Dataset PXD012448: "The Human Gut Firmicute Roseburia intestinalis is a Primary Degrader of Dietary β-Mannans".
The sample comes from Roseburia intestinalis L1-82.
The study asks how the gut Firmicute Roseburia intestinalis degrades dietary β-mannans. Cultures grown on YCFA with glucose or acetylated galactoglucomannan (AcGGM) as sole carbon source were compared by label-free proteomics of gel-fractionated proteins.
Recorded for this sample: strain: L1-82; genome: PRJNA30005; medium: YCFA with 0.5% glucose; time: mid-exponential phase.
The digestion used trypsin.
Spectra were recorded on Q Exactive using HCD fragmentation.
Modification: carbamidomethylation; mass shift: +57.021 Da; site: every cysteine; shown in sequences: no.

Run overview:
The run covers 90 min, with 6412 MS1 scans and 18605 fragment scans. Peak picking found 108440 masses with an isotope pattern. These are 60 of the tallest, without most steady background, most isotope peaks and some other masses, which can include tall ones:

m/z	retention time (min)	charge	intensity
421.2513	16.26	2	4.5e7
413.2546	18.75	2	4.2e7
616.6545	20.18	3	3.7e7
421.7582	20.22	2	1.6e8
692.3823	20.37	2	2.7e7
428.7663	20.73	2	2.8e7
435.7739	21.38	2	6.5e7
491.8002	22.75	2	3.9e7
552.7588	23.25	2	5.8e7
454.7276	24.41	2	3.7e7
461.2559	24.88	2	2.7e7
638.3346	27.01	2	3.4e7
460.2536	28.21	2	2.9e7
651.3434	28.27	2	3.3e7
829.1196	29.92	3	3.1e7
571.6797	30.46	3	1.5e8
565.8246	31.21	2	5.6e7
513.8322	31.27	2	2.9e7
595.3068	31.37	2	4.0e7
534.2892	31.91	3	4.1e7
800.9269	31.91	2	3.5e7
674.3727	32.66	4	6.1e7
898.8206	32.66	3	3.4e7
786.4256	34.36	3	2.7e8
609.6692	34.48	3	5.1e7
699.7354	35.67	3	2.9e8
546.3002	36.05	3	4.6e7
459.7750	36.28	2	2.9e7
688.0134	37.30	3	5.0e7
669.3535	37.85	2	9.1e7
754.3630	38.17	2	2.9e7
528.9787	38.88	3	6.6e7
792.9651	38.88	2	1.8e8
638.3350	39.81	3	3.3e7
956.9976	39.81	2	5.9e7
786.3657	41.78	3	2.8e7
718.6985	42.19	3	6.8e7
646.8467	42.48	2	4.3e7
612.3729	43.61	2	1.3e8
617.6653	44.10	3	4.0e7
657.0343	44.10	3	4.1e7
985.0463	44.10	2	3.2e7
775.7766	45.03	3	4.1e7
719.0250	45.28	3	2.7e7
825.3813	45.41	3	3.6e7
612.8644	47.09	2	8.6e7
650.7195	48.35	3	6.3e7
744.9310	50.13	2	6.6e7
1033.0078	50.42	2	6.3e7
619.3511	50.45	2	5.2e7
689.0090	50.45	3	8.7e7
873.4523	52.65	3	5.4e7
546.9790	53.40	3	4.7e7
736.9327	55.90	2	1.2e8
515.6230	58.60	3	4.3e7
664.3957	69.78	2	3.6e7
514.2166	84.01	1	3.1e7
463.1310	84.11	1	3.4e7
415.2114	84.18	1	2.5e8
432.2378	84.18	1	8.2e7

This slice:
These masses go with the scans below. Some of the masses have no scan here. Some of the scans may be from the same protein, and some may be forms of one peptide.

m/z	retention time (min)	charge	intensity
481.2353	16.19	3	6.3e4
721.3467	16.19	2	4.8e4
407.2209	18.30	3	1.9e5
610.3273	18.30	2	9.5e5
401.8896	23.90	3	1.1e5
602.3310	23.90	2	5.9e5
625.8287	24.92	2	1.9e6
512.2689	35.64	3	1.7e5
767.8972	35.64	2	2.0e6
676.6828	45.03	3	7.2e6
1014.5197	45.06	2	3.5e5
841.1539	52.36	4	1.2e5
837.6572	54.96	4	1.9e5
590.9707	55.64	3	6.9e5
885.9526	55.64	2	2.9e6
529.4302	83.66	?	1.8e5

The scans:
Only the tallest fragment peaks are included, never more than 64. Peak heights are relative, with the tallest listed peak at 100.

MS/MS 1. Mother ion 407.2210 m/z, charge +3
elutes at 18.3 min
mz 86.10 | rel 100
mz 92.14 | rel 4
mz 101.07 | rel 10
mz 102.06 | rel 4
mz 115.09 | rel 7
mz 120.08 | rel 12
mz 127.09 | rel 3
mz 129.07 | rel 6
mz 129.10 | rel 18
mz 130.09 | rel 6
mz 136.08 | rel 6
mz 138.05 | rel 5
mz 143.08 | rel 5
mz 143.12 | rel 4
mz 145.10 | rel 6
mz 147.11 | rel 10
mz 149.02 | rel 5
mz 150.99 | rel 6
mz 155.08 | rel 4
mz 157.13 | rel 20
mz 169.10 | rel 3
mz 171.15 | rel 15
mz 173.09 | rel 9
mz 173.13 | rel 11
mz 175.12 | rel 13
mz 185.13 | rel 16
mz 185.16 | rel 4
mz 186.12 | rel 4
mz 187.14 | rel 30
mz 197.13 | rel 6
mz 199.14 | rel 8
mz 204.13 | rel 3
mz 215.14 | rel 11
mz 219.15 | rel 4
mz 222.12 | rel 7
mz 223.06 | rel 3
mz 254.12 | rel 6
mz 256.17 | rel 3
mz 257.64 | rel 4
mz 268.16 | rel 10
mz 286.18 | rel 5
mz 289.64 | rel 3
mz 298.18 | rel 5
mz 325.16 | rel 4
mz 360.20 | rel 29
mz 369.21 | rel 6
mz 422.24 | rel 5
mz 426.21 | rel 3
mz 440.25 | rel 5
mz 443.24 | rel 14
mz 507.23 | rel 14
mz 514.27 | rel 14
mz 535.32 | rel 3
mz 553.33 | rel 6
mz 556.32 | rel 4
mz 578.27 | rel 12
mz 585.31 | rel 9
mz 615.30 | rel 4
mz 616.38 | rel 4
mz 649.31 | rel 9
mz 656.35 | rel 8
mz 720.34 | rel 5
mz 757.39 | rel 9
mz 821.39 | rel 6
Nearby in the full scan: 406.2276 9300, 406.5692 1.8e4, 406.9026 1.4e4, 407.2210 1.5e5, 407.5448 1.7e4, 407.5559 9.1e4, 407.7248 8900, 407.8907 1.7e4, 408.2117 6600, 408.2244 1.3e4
Peaks accounted for: 86.10 is imm L/I, 101.07 is imm Q, 115.09 is int AA-CO, 143.08 is int AA, 145.10 is int AT-CO, 155.08 is int AT-H2O, 157.13 is a2, 173.09 is int AT, 175.12 is y1, 185.13 is b2, 187.14 is int TL-CO, 197.13 is int TL-H2O, 215.14 is int TL, 222.12 is y4-CH4SO²⁺, 254.12 is y4²⁺, 257.64 is y5-CH4SO²⁺, 268.16 is b3-H2O, 286.18 is b3, 289.64 is y5²⁺, 325.16 is y6²⁺, 360.20 is y3, 443.24 is y4-CH4SO, 507.23 is y4, 514.27 is y5-CH4SO, 553.33 is b6-H2O, 578.27 is y5, 585.31 is y6-CH4SO, 649.31 is y6, 656.35 is y7-CH4SO, 720.34 is y7, 757.39 is y8-CH4SO, 821.39 is y8
Top hit: IATLTAAAM(+15.99)GQR, probability 0.99

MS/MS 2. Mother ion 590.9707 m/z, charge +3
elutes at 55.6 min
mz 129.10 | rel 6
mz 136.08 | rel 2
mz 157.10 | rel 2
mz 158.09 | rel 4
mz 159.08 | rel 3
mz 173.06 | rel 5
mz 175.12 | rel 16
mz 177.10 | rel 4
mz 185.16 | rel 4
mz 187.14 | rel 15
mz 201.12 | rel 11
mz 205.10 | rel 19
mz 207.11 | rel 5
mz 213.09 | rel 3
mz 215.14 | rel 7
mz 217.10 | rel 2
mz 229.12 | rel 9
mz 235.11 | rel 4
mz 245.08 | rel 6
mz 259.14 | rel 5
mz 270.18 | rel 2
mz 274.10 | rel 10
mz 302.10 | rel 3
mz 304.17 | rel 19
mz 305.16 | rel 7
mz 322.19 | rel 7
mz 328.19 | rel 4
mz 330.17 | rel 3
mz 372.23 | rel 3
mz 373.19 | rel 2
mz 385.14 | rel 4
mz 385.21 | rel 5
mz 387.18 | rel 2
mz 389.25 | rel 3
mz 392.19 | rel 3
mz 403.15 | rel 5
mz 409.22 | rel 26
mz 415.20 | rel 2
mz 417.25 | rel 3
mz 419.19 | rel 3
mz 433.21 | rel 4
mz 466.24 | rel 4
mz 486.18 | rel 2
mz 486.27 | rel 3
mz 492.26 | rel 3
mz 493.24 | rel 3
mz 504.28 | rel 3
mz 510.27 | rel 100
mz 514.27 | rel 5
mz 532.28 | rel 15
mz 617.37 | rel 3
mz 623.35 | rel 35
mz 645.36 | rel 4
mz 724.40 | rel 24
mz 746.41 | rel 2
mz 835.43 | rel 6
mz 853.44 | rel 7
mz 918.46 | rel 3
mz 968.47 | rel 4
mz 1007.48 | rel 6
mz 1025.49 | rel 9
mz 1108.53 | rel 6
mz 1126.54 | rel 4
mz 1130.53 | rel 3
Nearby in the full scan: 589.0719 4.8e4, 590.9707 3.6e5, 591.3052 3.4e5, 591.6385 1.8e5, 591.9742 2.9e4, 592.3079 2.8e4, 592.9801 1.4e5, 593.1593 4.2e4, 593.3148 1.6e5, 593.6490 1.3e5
Peaks accounted for: 129.10 is int GV-CO, 157.10 is int GV, 158.09 is y1-NH3, 159.08 is int TG, 173.06 is int GD, 175.12 is y1, 177.10 is a2, 187.14 is int IT-CO, 201.12 is int LD-CO, 205.10 is b2, 207.11 is int SF-CO, 215.14 is int IT, 217.10 is int SF-H2O, 229.12 is int LD, 235.11 is int SF, 245.08 is int DE, 270.18 is int GVL, 274.10 is int TGD, 302.10 is int GDE, 304.17 is b3, 305.16 is y2-NH3, 322.19 is y2, 328.19 is int VLD, 330.17 is int DIT, 385.21 is int GVLD, 387.18 is int DITG, 389.25 is a4, 392.19 is y3-NH3, 403.15 is int TGDE, 409.22 is y3, 417.25 is b4, 492.26 is y4-H2O, 493.24 is y4-NH3, 504.28 is a5, 510.27 is y4, 514.27 is b5-H2O, 532.28 is b5, 617.37 is a6, 623.35 is y5, 645.36 is b6, 724.40 is y6, 746.41 is b7, 835.43 is y7-H2O, 853.44 is y7, 918.46 is b9, 968.47 is y8, 1007.48 is y9-H2O, 1025.49 is y9, 1108.53 is y10-H2O, 1126.54 is y10, 1130.53 is b11-H2O
Top hit: FGVLDITGDETITSFR, probability 0.99

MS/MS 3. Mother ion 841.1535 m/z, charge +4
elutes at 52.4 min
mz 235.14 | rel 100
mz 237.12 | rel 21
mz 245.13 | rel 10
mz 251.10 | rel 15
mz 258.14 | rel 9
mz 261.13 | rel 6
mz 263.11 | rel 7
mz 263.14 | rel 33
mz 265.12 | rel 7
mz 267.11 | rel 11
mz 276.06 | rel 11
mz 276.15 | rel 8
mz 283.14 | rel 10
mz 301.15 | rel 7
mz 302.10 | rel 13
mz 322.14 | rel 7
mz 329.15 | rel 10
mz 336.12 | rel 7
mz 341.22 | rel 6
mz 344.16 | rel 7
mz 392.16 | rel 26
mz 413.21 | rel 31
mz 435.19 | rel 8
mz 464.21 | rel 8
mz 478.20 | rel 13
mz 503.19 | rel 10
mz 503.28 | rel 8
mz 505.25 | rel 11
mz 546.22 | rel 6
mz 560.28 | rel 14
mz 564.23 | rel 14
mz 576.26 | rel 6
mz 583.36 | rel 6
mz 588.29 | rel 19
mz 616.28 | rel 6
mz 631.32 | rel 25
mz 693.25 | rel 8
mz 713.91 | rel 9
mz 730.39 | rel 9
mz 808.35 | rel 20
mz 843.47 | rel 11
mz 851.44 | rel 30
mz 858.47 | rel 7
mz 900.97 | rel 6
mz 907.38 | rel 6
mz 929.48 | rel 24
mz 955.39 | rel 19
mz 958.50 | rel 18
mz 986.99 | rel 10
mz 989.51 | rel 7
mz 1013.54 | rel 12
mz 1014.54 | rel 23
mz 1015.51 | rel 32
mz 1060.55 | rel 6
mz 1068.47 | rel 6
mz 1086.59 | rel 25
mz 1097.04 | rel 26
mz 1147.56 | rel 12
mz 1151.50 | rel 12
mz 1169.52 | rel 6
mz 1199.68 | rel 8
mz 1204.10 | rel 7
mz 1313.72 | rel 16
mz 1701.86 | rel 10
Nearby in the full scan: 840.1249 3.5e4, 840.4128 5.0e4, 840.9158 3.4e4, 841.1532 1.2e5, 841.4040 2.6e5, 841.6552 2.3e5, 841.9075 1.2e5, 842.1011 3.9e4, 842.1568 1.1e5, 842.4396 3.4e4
Peaks accounted for: 235.14 is a2, 237.12 is int TY-CO, 245.13 is b2-H2O, 258.14 is y2-H2O, 261.13 is int M(+15.99)L, 263.14 is b2, 265.12 is int TY, 267.11 is int HE, 276.06 is int CD, 276.15 is y2, 302.10 is int GDE, 322.14 is int TYG, 329.15 is int GDGV, 336.12 is int YGD, 341.22 is int INI, 392.16 is int PFM(+15.99), 413.21 is y3, 435.19 is b4, 503.19 is int CDIN, 505.25 is int PFM(+15.99)L, 546.22 is b5-H2O, 560.28 is y4, 564.23 is b5, 631.32 is y5, 713.91 is y12²⁺, 730.39 is y6, 808.35 is b7, 843.47 is y7, 851.44 is y14²⁺, 900.97 is y15²⁺, 929.48 is y16²⁺, 955.39 is b8, 958.50 is y8, 986.99 is y17²⁺, 1068.47 is b9, 1086.59 is y9, 1097.04 is y19²⁺, 1147.56 is y20²⁺, 1151.50 is b10-H2O, 1169.52 is b10, 1199.68 is y10, 1204.10 is y21²⁺, 1313.72 is y11, 1701.86 is y14
Top hit: YVGDEPFM(+15.99)LTYGDGVCDINIKDLVAFHEK, probability 0.99

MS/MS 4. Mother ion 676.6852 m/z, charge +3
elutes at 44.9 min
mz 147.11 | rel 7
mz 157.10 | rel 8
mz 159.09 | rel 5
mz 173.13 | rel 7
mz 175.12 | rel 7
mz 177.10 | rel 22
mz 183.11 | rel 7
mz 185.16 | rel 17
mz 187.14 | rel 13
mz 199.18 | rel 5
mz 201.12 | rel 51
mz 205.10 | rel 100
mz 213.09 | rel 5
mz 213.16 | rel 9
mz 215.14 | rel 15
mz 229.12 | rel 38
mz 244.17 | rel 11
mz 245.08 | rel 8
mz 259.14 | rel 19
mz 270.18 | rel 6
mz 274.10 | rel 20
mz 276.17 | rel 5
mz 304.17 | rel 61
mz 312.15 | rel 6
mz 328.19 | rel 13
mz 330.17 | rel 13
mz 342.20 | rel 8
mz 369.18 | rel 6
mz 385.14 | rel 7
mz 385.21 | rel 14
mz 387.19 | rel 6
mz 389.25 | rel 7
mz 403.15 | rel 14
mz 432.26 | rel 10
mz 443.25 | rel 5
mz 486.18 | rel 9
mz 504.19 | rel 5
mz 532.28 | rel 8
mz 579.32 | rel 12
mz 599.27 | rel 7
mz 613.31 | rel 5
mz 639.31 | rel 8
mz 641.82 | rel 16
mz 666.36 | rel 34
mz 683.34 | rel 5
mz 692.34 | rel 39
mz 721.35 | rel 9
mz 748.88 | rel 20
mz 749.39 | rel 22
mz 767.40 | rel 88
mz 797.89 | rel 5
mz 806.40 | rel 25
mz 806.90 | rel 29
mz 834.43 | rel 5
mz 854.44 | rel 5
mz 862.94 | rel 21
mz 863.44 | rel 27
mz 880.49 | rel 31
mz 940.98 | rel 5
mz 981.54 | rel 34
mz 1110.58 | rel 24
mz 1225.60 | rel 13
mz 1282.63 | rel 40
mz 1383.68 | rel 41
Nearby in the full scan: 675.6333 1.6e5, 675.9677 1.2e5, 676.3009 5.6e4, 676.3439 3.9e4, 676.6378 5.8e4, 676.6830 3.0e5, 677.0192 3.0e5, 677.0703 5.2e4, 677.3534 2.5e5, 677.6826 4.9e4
Compared with scan 2, this peptide measures about 257.14 Da heavier. Recurring here: scan 2's b2, b3 and b5. Shifted by that mass: that scan's y1 to 432.26 (y3 here), y2 to 579.32 (y4 here), y3 to 666.36 (y5 here), y4 to 767.40 (y6 here), y5 to 880.49 (y7 here).
Peaks accounted for: 147.11 is y1, 157.10 is int GV, 177.10 is a2, 185.16 is int VL-CO, 187.14 is int IT-CO, 201.12 is int LD-CO, 205.10 is b2, 213.16 is int VL, 215.14 is int IT, 229.12 is int LD, 245.08 is int DE, 270.18 is int GVL, 274.10 is int TGD, 276.17 is a3, 304.17 is b3, 312.15 is int DIT-H2O, 328.19 is int VLD, 330.17 is int DIT, 342.20 is int LDI, 385.21 is int GVLD, 387.19 is int DITG, 403.15 is int TGDE, 432.26 is y3, 443.25 is int LDIT, 532.28 is b5, 579.32 is y4, 613.31 is y10²⁺, 641.82 is y11²⁺, 666.36 is y5, 683.34 is y12-H2O²⁺, 692.34 is y12²⁺, 748.88 is y13²⁺, 749.39 is y13²⁺+i, 767.40 is y6, 806.40 is y14²⁺, 806.90 is y14²⁺+i, 862.94 is y15²⁺, 863.44 is y15²⁺+i, 880.49 is y7, 940.98 is y17²⁺, 981.54 is y8, 1110.58 is y9, 1225.60 is y10, 1282.63 is y11, 1383.68 is y12
Top hit: FGVLDITGDETITSFREK, probability 0.99

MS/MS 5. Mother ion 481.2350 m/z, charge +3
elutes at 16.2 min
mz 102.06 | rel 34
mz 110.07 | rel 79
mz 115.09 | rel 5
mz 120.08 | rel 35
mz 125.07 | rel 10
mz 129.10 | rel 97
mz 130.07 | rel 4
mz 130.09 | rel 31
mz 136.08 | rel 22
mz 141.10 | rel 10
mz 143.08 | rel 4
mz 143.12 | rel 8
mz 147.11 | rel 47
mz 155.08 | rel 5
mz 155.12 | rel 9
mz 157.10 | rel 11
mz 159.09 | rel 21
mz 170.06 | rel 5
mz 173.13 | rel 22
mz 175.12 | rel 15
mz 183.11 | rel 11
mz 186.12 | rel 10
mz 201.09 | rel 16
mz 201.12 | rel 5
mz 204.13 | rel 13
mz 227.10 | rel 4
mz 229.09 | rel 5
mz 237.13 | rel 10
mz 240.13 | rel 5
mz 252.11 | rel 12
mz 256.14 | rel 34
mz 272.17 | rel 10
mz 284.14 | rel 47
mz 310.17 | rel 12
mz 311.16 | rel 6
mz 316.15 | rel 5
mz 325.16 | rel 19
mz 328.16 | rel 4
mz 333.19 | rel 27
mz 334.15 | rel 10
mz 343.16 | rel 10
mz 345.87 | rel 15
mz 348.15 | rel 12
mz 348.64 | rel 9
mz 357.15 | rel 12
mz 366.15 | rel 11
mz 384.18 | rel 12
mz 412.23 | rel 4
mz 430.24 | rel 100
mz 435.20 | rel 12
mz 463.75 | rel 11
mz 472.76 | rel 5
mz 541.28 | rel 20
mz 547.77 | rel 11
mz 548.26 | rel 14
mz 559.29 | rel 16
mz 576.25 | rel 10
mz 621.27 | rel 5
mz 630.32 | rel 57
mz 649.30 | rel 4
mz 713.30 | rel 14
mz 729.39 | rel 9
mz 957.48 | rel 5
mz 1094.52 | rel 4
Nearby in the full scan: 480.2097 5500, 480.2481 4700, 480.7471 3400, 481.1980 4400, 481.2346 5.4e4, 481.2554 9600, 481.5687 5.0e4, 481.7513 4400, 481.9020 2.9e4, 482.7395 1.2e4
Peaks accounted for: 102.06 is imm E, 110.07 is imm H, 129.10 is y1-H2O, 130.09 is y1-NH3, 147.11 is y1, 159.09 is imm W, 173.13 is int TV-CO, 183.11 is int TV-H2O, 201.09 is int AE, 201.12 is int TV, 227.10 is int EP, 229.09 is int NN, 237.13 is int VH, 252.11 is int HN, 256.14 is int PW-CO, 284.14 is int PW, 328.16 is int NNV, 333.19 is y2, 348.15 is b6-H2O²⁺, 348.64 is b6-NH3²⁺, 357.15 is b6²⁺, 366.15 is int HNN, 412.23 is y3-H2O, 430.24 is y3, 541.28 is y4-H2O, 547.77 is y9²⁺, 559.29 is y4, 630.32 is y5, 649.30 is b6-CH4SO, 713.30 is b6, 729.39 is y6, 957.48 is y8
Top hit: M(+15.99)TVHNNVAEPWK, probability 0.99

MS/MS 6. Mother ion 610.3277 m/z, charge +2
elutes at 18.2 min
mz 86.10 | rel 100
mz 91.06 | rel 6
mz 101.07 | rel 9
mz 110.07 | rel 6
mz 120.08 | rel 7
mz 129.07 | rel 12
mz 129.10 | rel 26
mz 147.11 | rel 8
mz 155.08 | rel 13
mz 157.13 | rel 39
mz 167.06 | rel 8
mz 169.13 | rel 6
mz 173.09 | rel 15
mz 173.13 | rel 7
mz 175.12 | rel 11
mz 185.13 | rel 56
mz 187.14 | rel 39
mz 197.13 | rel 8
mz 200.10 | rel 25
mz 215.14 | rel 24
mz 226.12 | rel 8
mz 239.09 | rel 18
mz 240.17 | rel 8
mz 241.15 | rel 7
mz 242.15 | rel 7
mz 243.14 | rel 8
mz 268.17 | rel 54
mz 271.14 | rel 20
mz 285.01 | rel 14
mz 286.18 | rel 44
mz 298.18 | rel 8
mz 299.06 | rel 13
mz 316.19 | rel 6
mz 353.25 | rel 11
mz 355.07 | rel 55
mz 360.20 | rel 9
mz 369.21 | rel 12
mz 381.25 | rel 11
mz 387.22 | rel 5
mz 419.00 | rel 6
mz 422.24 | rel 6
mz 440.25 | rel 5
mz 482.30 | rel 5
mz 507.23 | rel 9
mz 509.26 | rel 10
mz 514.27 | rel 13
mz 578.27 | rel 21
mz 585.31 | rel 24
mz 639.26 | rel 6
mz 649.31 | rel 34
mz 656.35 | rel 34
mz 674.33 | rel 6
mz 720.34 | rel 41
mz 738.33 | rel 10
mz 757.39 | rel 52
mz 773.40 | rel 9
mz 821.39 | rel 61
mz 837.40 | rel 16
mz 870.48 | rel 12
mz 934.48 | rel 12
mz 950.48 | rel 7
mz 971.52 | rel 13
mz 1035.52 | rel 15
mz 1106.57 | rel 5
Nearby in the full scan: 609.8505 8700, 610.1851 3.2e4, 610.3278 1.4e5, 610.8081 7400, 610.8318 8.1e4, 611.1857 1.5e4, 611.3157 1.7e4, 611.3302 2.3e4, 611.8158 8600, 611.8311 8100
The same neutral mass as scan 1, in a different charge state and at about the same time. The peaks in common include that scan's b3, y1, y3, y4, y5, y6, y7 and y8.
Peaks accounted for: 86.10 is imm L/I, 101.07 is imm Q, 155.08 is int AT-H2O, 157.13 is a2, 173.09 is int AT, 175.12 is y1, 185.13 is b2, 187.14 is int TL-CO, 197.13 is int TL-H2O, 215.14 is int TL, 268.17 is b3-H2O, 286.18 is b3, 298.18 is int TLT-H2O, 316.19 is int TLT, 360.20 is y3, 381.25 is b4-H2O, 387.22 is int ATLT, 482.30 is b5-H2O, 507.23 is y4, 509.26 is y10-H2O²⁺, 514.27 is y5-CH4SO, 578.27 is y5, 585.31 is y6-CH4SO, 649.31 is y6, 656.35 is y7-CH4SO, 720.34 is y7, 757.39 is y8-CH4SO, 821.39 is y8, 870.48 is y9-CH4SO, 934.48 is y9, 971.52 is y10-CH4SO, 1035.52 is y10, 1106.57 is y11
Top hit: IATLTAAAM(+15.99)GQR, probability 0.99

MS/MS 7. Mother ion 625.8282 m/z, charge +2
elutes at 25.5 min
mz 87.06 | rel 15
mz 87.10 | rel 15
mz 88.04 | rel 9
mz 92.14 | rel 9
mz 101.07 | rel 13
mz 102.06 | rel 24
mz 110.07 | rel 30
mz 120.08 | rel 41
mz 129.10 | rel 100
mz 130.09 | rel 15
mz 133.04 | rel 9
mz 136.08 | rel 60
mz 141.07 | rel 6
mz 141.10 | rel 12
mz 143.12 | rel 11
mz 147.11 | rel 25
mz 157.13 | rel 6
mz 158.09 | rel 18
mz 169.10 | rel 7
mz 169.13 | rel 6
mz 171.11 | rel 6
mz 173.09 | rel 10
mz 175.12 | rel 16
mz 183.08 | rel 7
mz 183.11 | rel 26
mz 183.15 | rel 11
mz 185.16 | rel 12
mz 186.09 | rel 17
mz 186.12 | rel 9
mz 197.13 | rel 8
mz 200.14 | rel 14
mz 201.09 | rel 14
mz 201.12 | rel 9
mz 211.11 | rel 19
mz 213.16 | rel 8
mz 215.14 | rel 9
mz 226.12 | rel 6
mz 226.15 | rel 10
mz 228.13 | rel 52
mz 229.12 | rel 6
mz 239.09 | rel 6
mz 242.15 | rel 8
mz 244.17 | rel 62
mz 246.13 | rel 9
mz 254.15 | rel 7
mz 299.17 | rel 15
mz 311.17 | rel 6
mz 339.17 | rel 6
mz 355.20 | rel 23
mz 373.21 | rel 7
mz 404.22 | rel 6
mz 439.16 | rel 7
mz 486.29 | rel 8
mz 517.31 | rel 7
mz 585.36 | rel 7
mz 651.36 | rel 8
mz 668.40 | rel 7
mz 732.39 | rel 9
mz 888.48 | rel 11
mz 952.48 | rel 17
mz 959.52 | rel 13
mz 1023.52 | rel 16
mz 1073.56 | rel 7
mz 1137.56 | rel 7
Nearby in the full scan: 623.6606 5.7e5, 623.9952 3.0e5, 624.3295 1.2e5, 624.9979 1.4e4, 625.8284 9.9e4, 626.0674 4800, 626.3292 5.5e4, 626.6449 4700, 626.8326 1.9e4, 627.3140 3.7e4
Peaks accounted for: 87.06 is imm N, 102.06 is imm E, 129.10 is y1-H2O, 130.09 is y1-NH3, 136.08 is imm Y, 147.11 is y1, 200.14 is a2, 211.11 is b2-NH3, 226.15 is y2-H2O, 228.13 is b2, 244.17 is y2, 299.17 is b3, 339.17 is b4-NH3, 355.20 is y3-H2O, 373.21 is y3, 439.16 is int AGYM(+15.99), 486.29 is y4, 585.36 is y5, 668.40 is y6-CH4SO, 732.39 is y6, 888.48 is y8-CH4SO, 952.48 is y8, 959.52 is y9-CH4SO, 1023.52 is y9, 1073.56 is y10-CH4SO, 1137.56 is y10
Top hit: INAGYM(+15.99)VLEPK, probability 0.99

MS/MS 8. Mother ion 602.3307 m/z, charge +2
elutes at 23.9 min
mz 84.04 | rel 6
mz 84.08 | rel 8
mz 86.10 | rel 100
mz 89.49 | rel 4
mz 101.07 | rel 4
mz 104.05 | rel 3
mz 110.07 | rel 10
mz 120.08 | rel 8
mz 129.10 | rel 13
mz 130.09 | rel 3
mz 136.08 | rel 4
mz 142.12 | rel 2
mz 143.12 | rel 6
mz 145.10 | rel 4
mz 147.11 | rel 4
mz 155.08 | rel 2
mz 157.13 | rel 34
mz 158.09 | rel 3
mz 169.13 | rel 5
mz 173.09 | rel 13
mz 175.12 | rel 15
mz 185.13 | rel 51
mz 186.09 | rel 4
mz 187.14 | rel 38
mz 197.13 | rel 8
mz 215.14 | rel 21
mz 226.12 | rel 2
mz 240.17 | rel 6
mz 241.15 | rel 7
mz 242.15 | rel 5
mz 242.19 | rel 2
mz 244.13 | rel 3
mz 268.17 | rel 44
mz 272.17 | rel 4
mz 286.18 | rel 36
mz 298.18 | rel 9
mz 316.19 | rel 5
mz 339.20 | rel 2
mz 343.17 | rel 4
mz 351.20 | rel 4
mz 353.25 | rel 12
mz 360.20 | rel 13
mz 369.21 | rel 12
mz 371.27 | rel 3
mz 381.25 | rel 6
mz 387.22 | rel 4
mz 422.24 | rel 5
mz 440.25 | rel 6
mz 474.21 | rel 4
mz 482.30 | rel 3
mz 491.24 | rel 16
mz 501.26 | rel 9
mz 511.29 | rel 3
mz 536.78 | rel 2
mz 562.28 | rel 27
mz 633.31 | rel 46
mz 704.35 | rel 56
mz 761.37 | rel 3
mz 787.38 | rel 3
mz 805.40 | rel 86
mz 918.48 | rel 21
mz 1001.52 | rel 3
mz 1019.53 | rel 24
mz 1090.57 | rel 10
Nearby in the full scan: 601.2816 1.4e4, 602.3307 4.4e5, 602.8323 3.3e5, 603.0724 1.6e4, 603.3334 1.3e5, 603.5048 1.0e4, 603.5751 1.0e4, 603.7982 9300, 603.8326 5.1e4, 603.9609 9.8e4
Compared with scan 6, the neutral mass is about 15.99 Da lighter. Recurring here: scan 6's b2, b3, y1 and y3. Shifted by that mass: scan 6's y4 to 491.24, y5 to 562.28, y6 to 633.31, y7 to 704.35, y8 to 805.40.
Peaks accounted for: 84.04 is imm Q-NH3, 86.10 is imm L/I, 101.07 is imm Q, 104.05 is imm M, 145.10 is int AT-CO, 155.08 is int AT-H2O, 157.13 is a2, 158.09 is y1-NH3, 173.09 is int AT, 175.12 is y1, 185.13 is b2, 186.09 is int GQ, 187.14 is int TL-CO, 197.13 is int TL-H2O, 215.14 is int TL, 226.12 is int TAA-H2O, 244.13 is int TAA, 268.17 is b3-H2O, 286.18 is b3, 298.18 is int TLT-H2O, 316.19 is int TLT, 343.17 is y3-NH3, 360.20 is y3, 381.25 is b4-H2O, 387.22 is int ATLT, 474.21 is y4-NH3, 482.30 is b5-H2O, 491.24 is y4, 501.26 is y10-H2O²⁺, 536.78 is y11-H2O²⁺, 562.28 is y5, 633.31 is y6, 704.35 is y7, 787.38 is y8-H2O, 805.40 is y8, 918.48 is y9, 1001.52 is y10-H2O, 1019.53 is y10, 1090.57 is y11
Top hit: IATLTAAAMGQR, probability 0.99

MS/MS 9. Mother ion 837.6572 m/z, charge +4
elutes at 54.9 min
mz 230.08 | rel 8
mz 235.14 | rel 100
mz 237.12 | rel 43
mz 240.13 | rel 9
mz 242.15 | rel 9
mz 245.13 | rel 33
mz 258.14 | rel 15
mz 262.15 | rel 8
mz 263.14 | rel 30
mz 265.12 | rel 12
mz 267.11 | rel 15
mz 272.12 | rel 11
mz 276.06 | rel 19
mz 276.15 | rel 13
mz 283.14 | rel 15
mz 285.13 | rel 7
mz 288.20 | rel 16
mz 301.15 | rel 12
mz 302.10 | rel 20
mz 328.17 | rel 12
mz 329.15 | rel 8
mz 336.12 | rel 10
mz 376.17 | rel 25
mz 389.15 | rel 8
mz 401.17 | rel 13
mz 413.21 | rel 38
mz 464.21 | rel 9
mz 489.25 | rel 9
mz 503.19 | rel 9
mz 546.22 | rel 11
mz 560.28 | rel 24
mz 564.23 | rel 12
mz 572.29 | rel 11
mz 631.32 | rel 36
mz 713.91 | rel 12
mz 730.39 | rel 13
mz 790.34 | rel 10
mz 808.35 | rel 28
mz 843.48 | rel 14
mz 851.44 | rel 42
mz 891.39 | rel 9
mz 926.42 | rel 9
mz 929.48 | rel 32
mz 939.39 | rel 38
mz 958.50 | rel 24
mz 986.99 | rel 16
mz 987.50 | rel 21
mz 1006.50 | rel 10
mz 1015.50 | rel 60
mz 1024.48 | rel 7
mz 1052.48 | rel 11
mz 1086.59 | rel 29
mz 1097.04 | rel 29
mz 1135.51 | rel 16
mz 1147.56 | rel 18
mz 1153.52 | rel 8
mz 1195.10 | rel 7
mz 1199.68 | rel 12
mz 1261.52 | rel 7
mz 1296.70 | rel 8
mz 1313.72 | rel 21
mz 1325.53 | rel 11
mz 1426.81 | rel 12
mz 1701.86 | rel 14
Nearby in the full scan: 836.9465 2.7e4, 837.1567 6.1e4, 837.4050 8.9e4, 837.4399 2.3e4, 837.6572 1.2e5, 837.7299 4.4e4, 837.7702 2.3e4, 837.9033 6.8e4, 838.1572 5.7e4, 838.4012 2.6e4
Peaks accounted for: 230.08 is int GDG, 235.14 is a2, 237.12 is int TY-CO, 245.13 is b2-H2O, 258.14 is y2-H2O, 263.14 is b2, 265.12 is int TY, 267.11 is int HE, 272.12 is int VGD, 276.06 is int CD, 276.15 is y2, 285.13 is int FH, 302.10 is int GDE, 329.15 is int GDGV, 336.12 is int YGD, 376.17 is int PFM, 389.15 is int CDI, 401.17 is int VGDE, 413.21 is y3, 503.19 is int CDIN, 546.22 is b5-H2O, 560.28 is y4, 564.23 is b5, 631.32 is y5, 713.91 is y12²⁺, 730.39 is y6, 790.34 is b7-H2O, 808.35 is b7, 843.48 is y7, 851.44 is y14²⁺, 929.48 is y16²⁺, 939.39 is b8, 958.50 is y8, 986.99 is y17²⁺, 987.50 is y17²⁺+i, 1006.50 is y18-H2O²⁺, 1015.50 is y18²⁺, 1024.48 is a9, 1052.48 is b9, 1086.59 is y9, 1097.04 is y19²⁺, 1135.51 is b10-H2O, 1147.56 is y20²⁺, 1153.52 is b10, 1195.10 is y21-H2O²⁺, 1199.68 is y10, 1296.70 is y11-NH3, 1313.72 is y11, 1426.81 is y12, 1701.86 is y14
Top hit: YVGDEPFMLTYGDGVCDINIKDLVAFHEK with an M+2 precursor, probability 0.99

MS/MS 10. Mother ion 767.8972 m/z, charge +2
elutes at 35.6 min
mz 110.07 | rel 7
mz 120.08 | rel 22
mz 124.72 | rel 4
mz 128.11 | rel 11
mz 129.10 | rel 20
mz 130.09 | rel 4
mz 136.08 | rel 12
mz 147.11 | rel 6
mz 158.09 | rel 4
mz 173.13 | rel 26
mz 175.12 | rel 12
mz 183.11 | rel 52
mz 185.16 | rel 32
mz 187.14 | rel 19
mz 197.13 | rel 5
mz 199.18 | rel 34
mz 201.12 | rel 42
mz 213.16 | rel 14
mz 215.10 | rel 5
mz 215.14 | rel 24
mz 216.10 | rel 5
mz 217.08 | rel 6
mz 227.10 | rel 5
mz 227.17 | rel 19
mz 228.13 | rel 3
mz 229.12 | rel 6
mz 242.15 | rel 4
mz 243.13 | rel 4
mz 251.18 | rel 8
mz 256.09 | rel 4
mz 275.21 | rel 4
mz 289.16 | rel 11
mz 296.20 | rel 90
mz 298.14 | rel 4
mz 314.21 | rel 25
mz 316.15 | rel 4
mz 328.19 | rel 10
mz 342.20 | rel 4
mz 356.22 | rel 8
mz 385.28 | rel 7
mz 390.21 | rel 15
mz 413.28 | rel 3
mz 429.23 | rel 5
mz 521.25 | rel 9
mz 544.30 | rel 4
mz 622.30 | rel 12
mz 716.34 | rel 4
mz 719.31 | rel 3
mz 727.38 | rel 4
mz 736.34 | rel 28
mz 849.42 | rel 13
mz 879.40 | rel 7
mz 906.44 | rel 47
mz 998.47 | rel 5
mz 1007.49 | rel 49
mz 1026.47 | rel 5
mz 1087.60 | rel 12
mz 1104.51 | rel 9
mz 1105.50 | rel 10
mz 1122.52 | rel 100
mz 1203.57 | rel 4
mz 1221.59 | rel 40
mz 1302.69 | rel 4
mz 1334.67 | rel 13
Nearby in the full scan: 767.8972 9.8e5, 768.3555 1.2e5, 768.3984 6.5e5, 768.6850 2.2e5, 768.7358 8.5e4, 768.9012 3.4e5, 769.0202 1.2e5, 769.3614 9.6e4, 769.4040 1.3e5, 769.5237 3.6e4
Peaks accounted for: 158.09 is y1-NH3, 173.13 is a2, 175.12 is y1, 183.11 is b2-H2O, 185.16 is int LV-CO, 187.14 is int TL-CO, 197.13 is int TL-H2O, 201.12 is b2, 213.16 is int LV, 215.10 is int VD, 215.14 is int TL, 216.10 is int NT, 217.08 is int DT, 228.13 is int LN, 289.16 is y3, 296.20 is b3-H2O, 298.14 is int VDT-H2O, 314.21 is b3, 316.15 is int VDT, 328.19 is int LVD, 385.28 is a4, 390.21 is y4, 413.28 is b4, 429.23 is int TLVD, 521.25 is y5, 622.30 is y6, 719.31 is y7-NH3, 736.34 is y7, 849.42 is y8, 906.44 is y9, 1007.49 is y10, 1104.51 is y11-H2O, 1105.50 is y11-H2O+i, 1122.52 is y11, 1203.57 is y12-H2O, 1221.59 is y12, 1334.67 is y13
Top hit: VTLVDTGLNTMTGGR, probability 0.99

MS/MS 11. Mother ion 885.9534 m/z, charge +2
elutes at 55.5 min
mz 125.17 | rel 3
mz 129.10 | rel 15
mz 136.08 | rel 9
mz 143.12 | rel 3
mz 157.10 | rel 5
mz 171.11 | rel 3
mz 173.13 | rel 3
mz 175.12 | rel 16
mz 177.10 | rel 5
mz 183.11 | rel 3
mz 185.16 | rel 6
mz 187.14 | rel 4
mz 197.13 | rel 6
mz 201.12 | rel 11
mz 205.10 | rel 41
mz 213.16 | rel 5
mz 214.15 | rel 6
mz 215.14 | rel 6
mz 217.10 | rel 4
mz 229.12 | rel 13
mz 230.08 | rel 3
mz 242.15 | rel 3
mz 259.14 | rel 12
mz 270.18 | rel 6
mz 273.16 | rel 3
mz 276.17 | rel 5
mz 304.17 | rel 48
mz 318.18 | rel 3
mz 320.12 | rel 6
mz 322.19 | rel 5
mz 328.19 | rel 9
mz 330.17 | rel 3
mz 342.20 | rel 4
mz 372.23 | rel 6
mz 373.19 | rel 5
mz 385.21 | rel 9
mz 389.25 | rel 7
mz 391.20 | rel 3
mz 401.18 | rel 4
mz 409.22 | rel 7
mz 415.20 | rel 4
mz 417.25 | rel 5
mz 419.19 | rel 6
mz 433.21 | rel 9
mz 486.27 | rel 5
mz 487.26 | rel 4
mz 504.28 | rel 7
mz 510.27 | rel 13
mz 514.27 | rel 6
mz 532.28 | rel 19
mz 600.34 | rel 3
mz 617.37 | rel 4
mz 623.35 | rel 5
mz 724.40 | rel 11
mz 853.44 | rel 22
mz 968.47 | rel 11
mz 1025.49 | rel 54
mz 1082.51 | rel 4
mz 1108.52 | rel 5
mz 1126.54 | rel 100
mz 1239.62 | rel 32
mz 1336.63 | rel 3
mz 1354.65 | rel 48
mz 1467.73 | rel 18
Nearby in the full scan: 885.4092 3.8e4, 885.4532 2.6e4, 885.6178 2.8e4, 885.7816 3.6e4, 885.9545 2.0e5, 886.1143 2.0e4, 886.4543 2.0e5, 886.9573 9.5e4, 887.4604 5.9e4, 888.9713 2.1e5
Same neutral mass as scan 2, in a different charge state and at about the same time. Shared peaks include scan 2's y3, y4, y5, y6, y7, y8, y9 and y10.
Peaks accounted for: 129.10 is int GV-CO, 157.10 is int GV, 175.12 is y1, 177.10 is a2, 185.16 is int VL-CO, 187.14 is int IT-CO, 197.13 is int IT-H2O, 201.12 is int LD-CO, 205.10 is b2, 213.16 is int VL, 215.14 is int IT, 229.12 is int LD, 270.18 is int GVL, 276.17 is a3, 304.17 is b3, 322.19 is y2, 328.19 is int VLD, 330.17 is int DIT, 342.20 is int LDI, 385.21 is int GVLD, 389.25 is a4, 409.22 is y3, 417.25 is b4, 504.28 is a5, 510.27 is y4, 514.27 is b5-H2O, 532.28 is b5, 623.35 is y5, 724.40 is y6, 853.44 is y7, 968.47 is y8, 1025.49 is y9, 1108.52 is y10-H2O, 1126.54 is y10, 1239.62 is y11, 1336.63 is y12-H2O, 1354.65 is y12, 1467.73 is y13
Top hit: FGVLDITGDETITSFR, probability 0.99

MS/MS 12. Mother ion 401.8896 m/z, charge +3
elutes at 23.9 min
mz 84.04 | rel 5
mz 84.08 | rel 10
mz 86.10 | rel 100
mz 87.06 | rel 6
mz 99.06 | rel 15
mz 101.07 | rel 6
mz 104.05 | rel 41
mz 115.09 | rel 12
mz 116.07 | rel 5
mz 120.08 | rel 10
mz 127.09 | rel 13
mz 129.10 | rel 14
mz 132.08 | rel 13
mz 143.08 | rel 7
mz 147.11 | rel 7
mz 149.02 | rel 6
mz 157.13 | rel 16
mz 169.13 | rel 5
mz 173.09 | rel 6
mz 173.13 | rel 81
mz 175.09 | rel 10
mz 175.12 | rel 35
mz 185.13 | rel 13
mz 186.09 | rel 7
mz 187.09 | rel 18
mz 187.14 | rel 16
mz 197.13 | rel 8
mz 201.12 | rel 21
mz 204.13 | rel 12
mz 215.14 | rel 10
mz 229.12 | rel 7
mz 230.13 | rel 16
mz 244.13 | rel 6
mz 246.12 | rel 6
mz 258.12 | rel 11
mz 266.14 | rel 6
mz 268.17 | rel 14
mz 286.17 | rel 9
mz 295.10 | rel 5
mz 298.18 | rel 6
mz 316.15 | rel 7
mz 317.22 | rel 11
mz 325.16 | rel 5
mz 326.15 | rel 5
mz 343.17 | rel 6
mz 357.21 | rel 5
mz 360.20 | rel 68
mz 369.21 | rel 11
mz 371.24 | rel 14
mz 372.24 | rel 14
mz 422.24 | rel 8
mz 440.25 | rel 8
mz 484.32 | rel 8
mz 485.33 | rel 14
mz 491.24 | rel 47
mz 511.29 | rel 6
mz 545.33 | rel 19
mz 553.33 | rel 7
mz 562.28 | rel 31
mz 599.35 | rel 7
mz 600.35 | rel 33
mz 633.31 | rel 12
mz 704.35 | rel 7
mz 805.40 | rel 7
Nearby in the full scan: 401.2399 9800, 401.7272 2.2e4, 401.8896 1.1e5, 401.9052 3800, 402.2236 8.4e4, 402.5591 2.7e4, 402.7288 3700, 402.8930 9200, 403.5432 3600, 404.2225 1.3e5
The same neutral mass as scan 8, at another charge and at about the same time. Recurring here: scan 8's b3, y1, y3, y4, y5, y6, y7 and y8.
Peaks accounted for: 84.04 is imm Q-NH3, 86.10 is imm L/I, 101.07 is imm Q, 104.05 is imm M, 115.09 is int AA-CO, 143.08 is int AA, 157.13 is a2, 173.09 is int AT, 175.12 is y1, 185.13 is b2, 186.09 is int GQ, 187.14 is int TL-CO, 197.13 is int TL-H2O, 215.14 is int TL, 244.13 is int TAA, 246.12 is y4²⁺, 268.17 is b3-H2O, 286.17 is b3, 343.17 is y3-NH3, 357.21 is int LTAA, 360.20 is y3, 491.24 is y4, 553.33 is b6-H2O, 562.28 is y5, 633.31 is y6, 704.35 is y7, 805.40 is y8
Top hit: IATLTAAAMGQR, probability 0.99

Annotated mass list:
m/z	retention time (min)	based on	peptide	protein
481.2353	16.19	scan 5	M(+15.99)TVHNNVAEPWK	rfbF
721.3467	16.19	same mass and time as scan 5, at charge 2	M(+15.99)TVHNNVAEPWK	rfbF
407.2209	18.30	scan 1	IATLTAAAM(+15.99)GQR	rfbF
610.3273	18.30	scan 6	IATLTAAAM(+15.99)GQR	rfbF
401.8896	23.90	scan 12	IATLTAAAMGQR	rfbF
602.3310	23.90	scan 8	IATLTAAAMGQR	rfbF
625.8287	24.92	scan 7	INAGYM(+15.99)VLEPK	rfbF
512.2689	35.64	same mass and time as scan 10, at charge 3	VTLVDTGLNTMTGGR	rfbF
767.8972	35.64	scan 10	VTLVDTGLNTMTGGR	rfbF
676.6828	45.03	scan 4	FGVLDITGDETITSFREK	rfbF
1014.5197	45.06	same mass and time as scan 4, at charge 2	FGVLDITGDETITSFREK	rfbF
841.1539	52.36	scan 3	YVGDEPFM(+15.99)LTYGDGVCDINIKDLVAFHEK	rfbF
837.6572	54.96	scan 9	YVGDEPFMLTYGDGVCDINIKDLVAFHEK with an M+2 precursor	rfbF
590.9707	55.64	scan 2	FGVLDITGDETITSFR	rfbF
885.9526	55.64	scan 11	FGVLDITGDETITSFR	rfbF
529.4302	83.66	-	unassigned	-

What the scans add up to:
- Scans 1, 2, 3, 4, 5, 6, 7, 8, 9, 10, 11 and 12: 7 peptides of Glucose-1-phosphate cytidylyltransferase (rfbF, C7G9D9). These scans cover residues 84-110, 117-145, 149-178 and 186-196 of its 258 residues.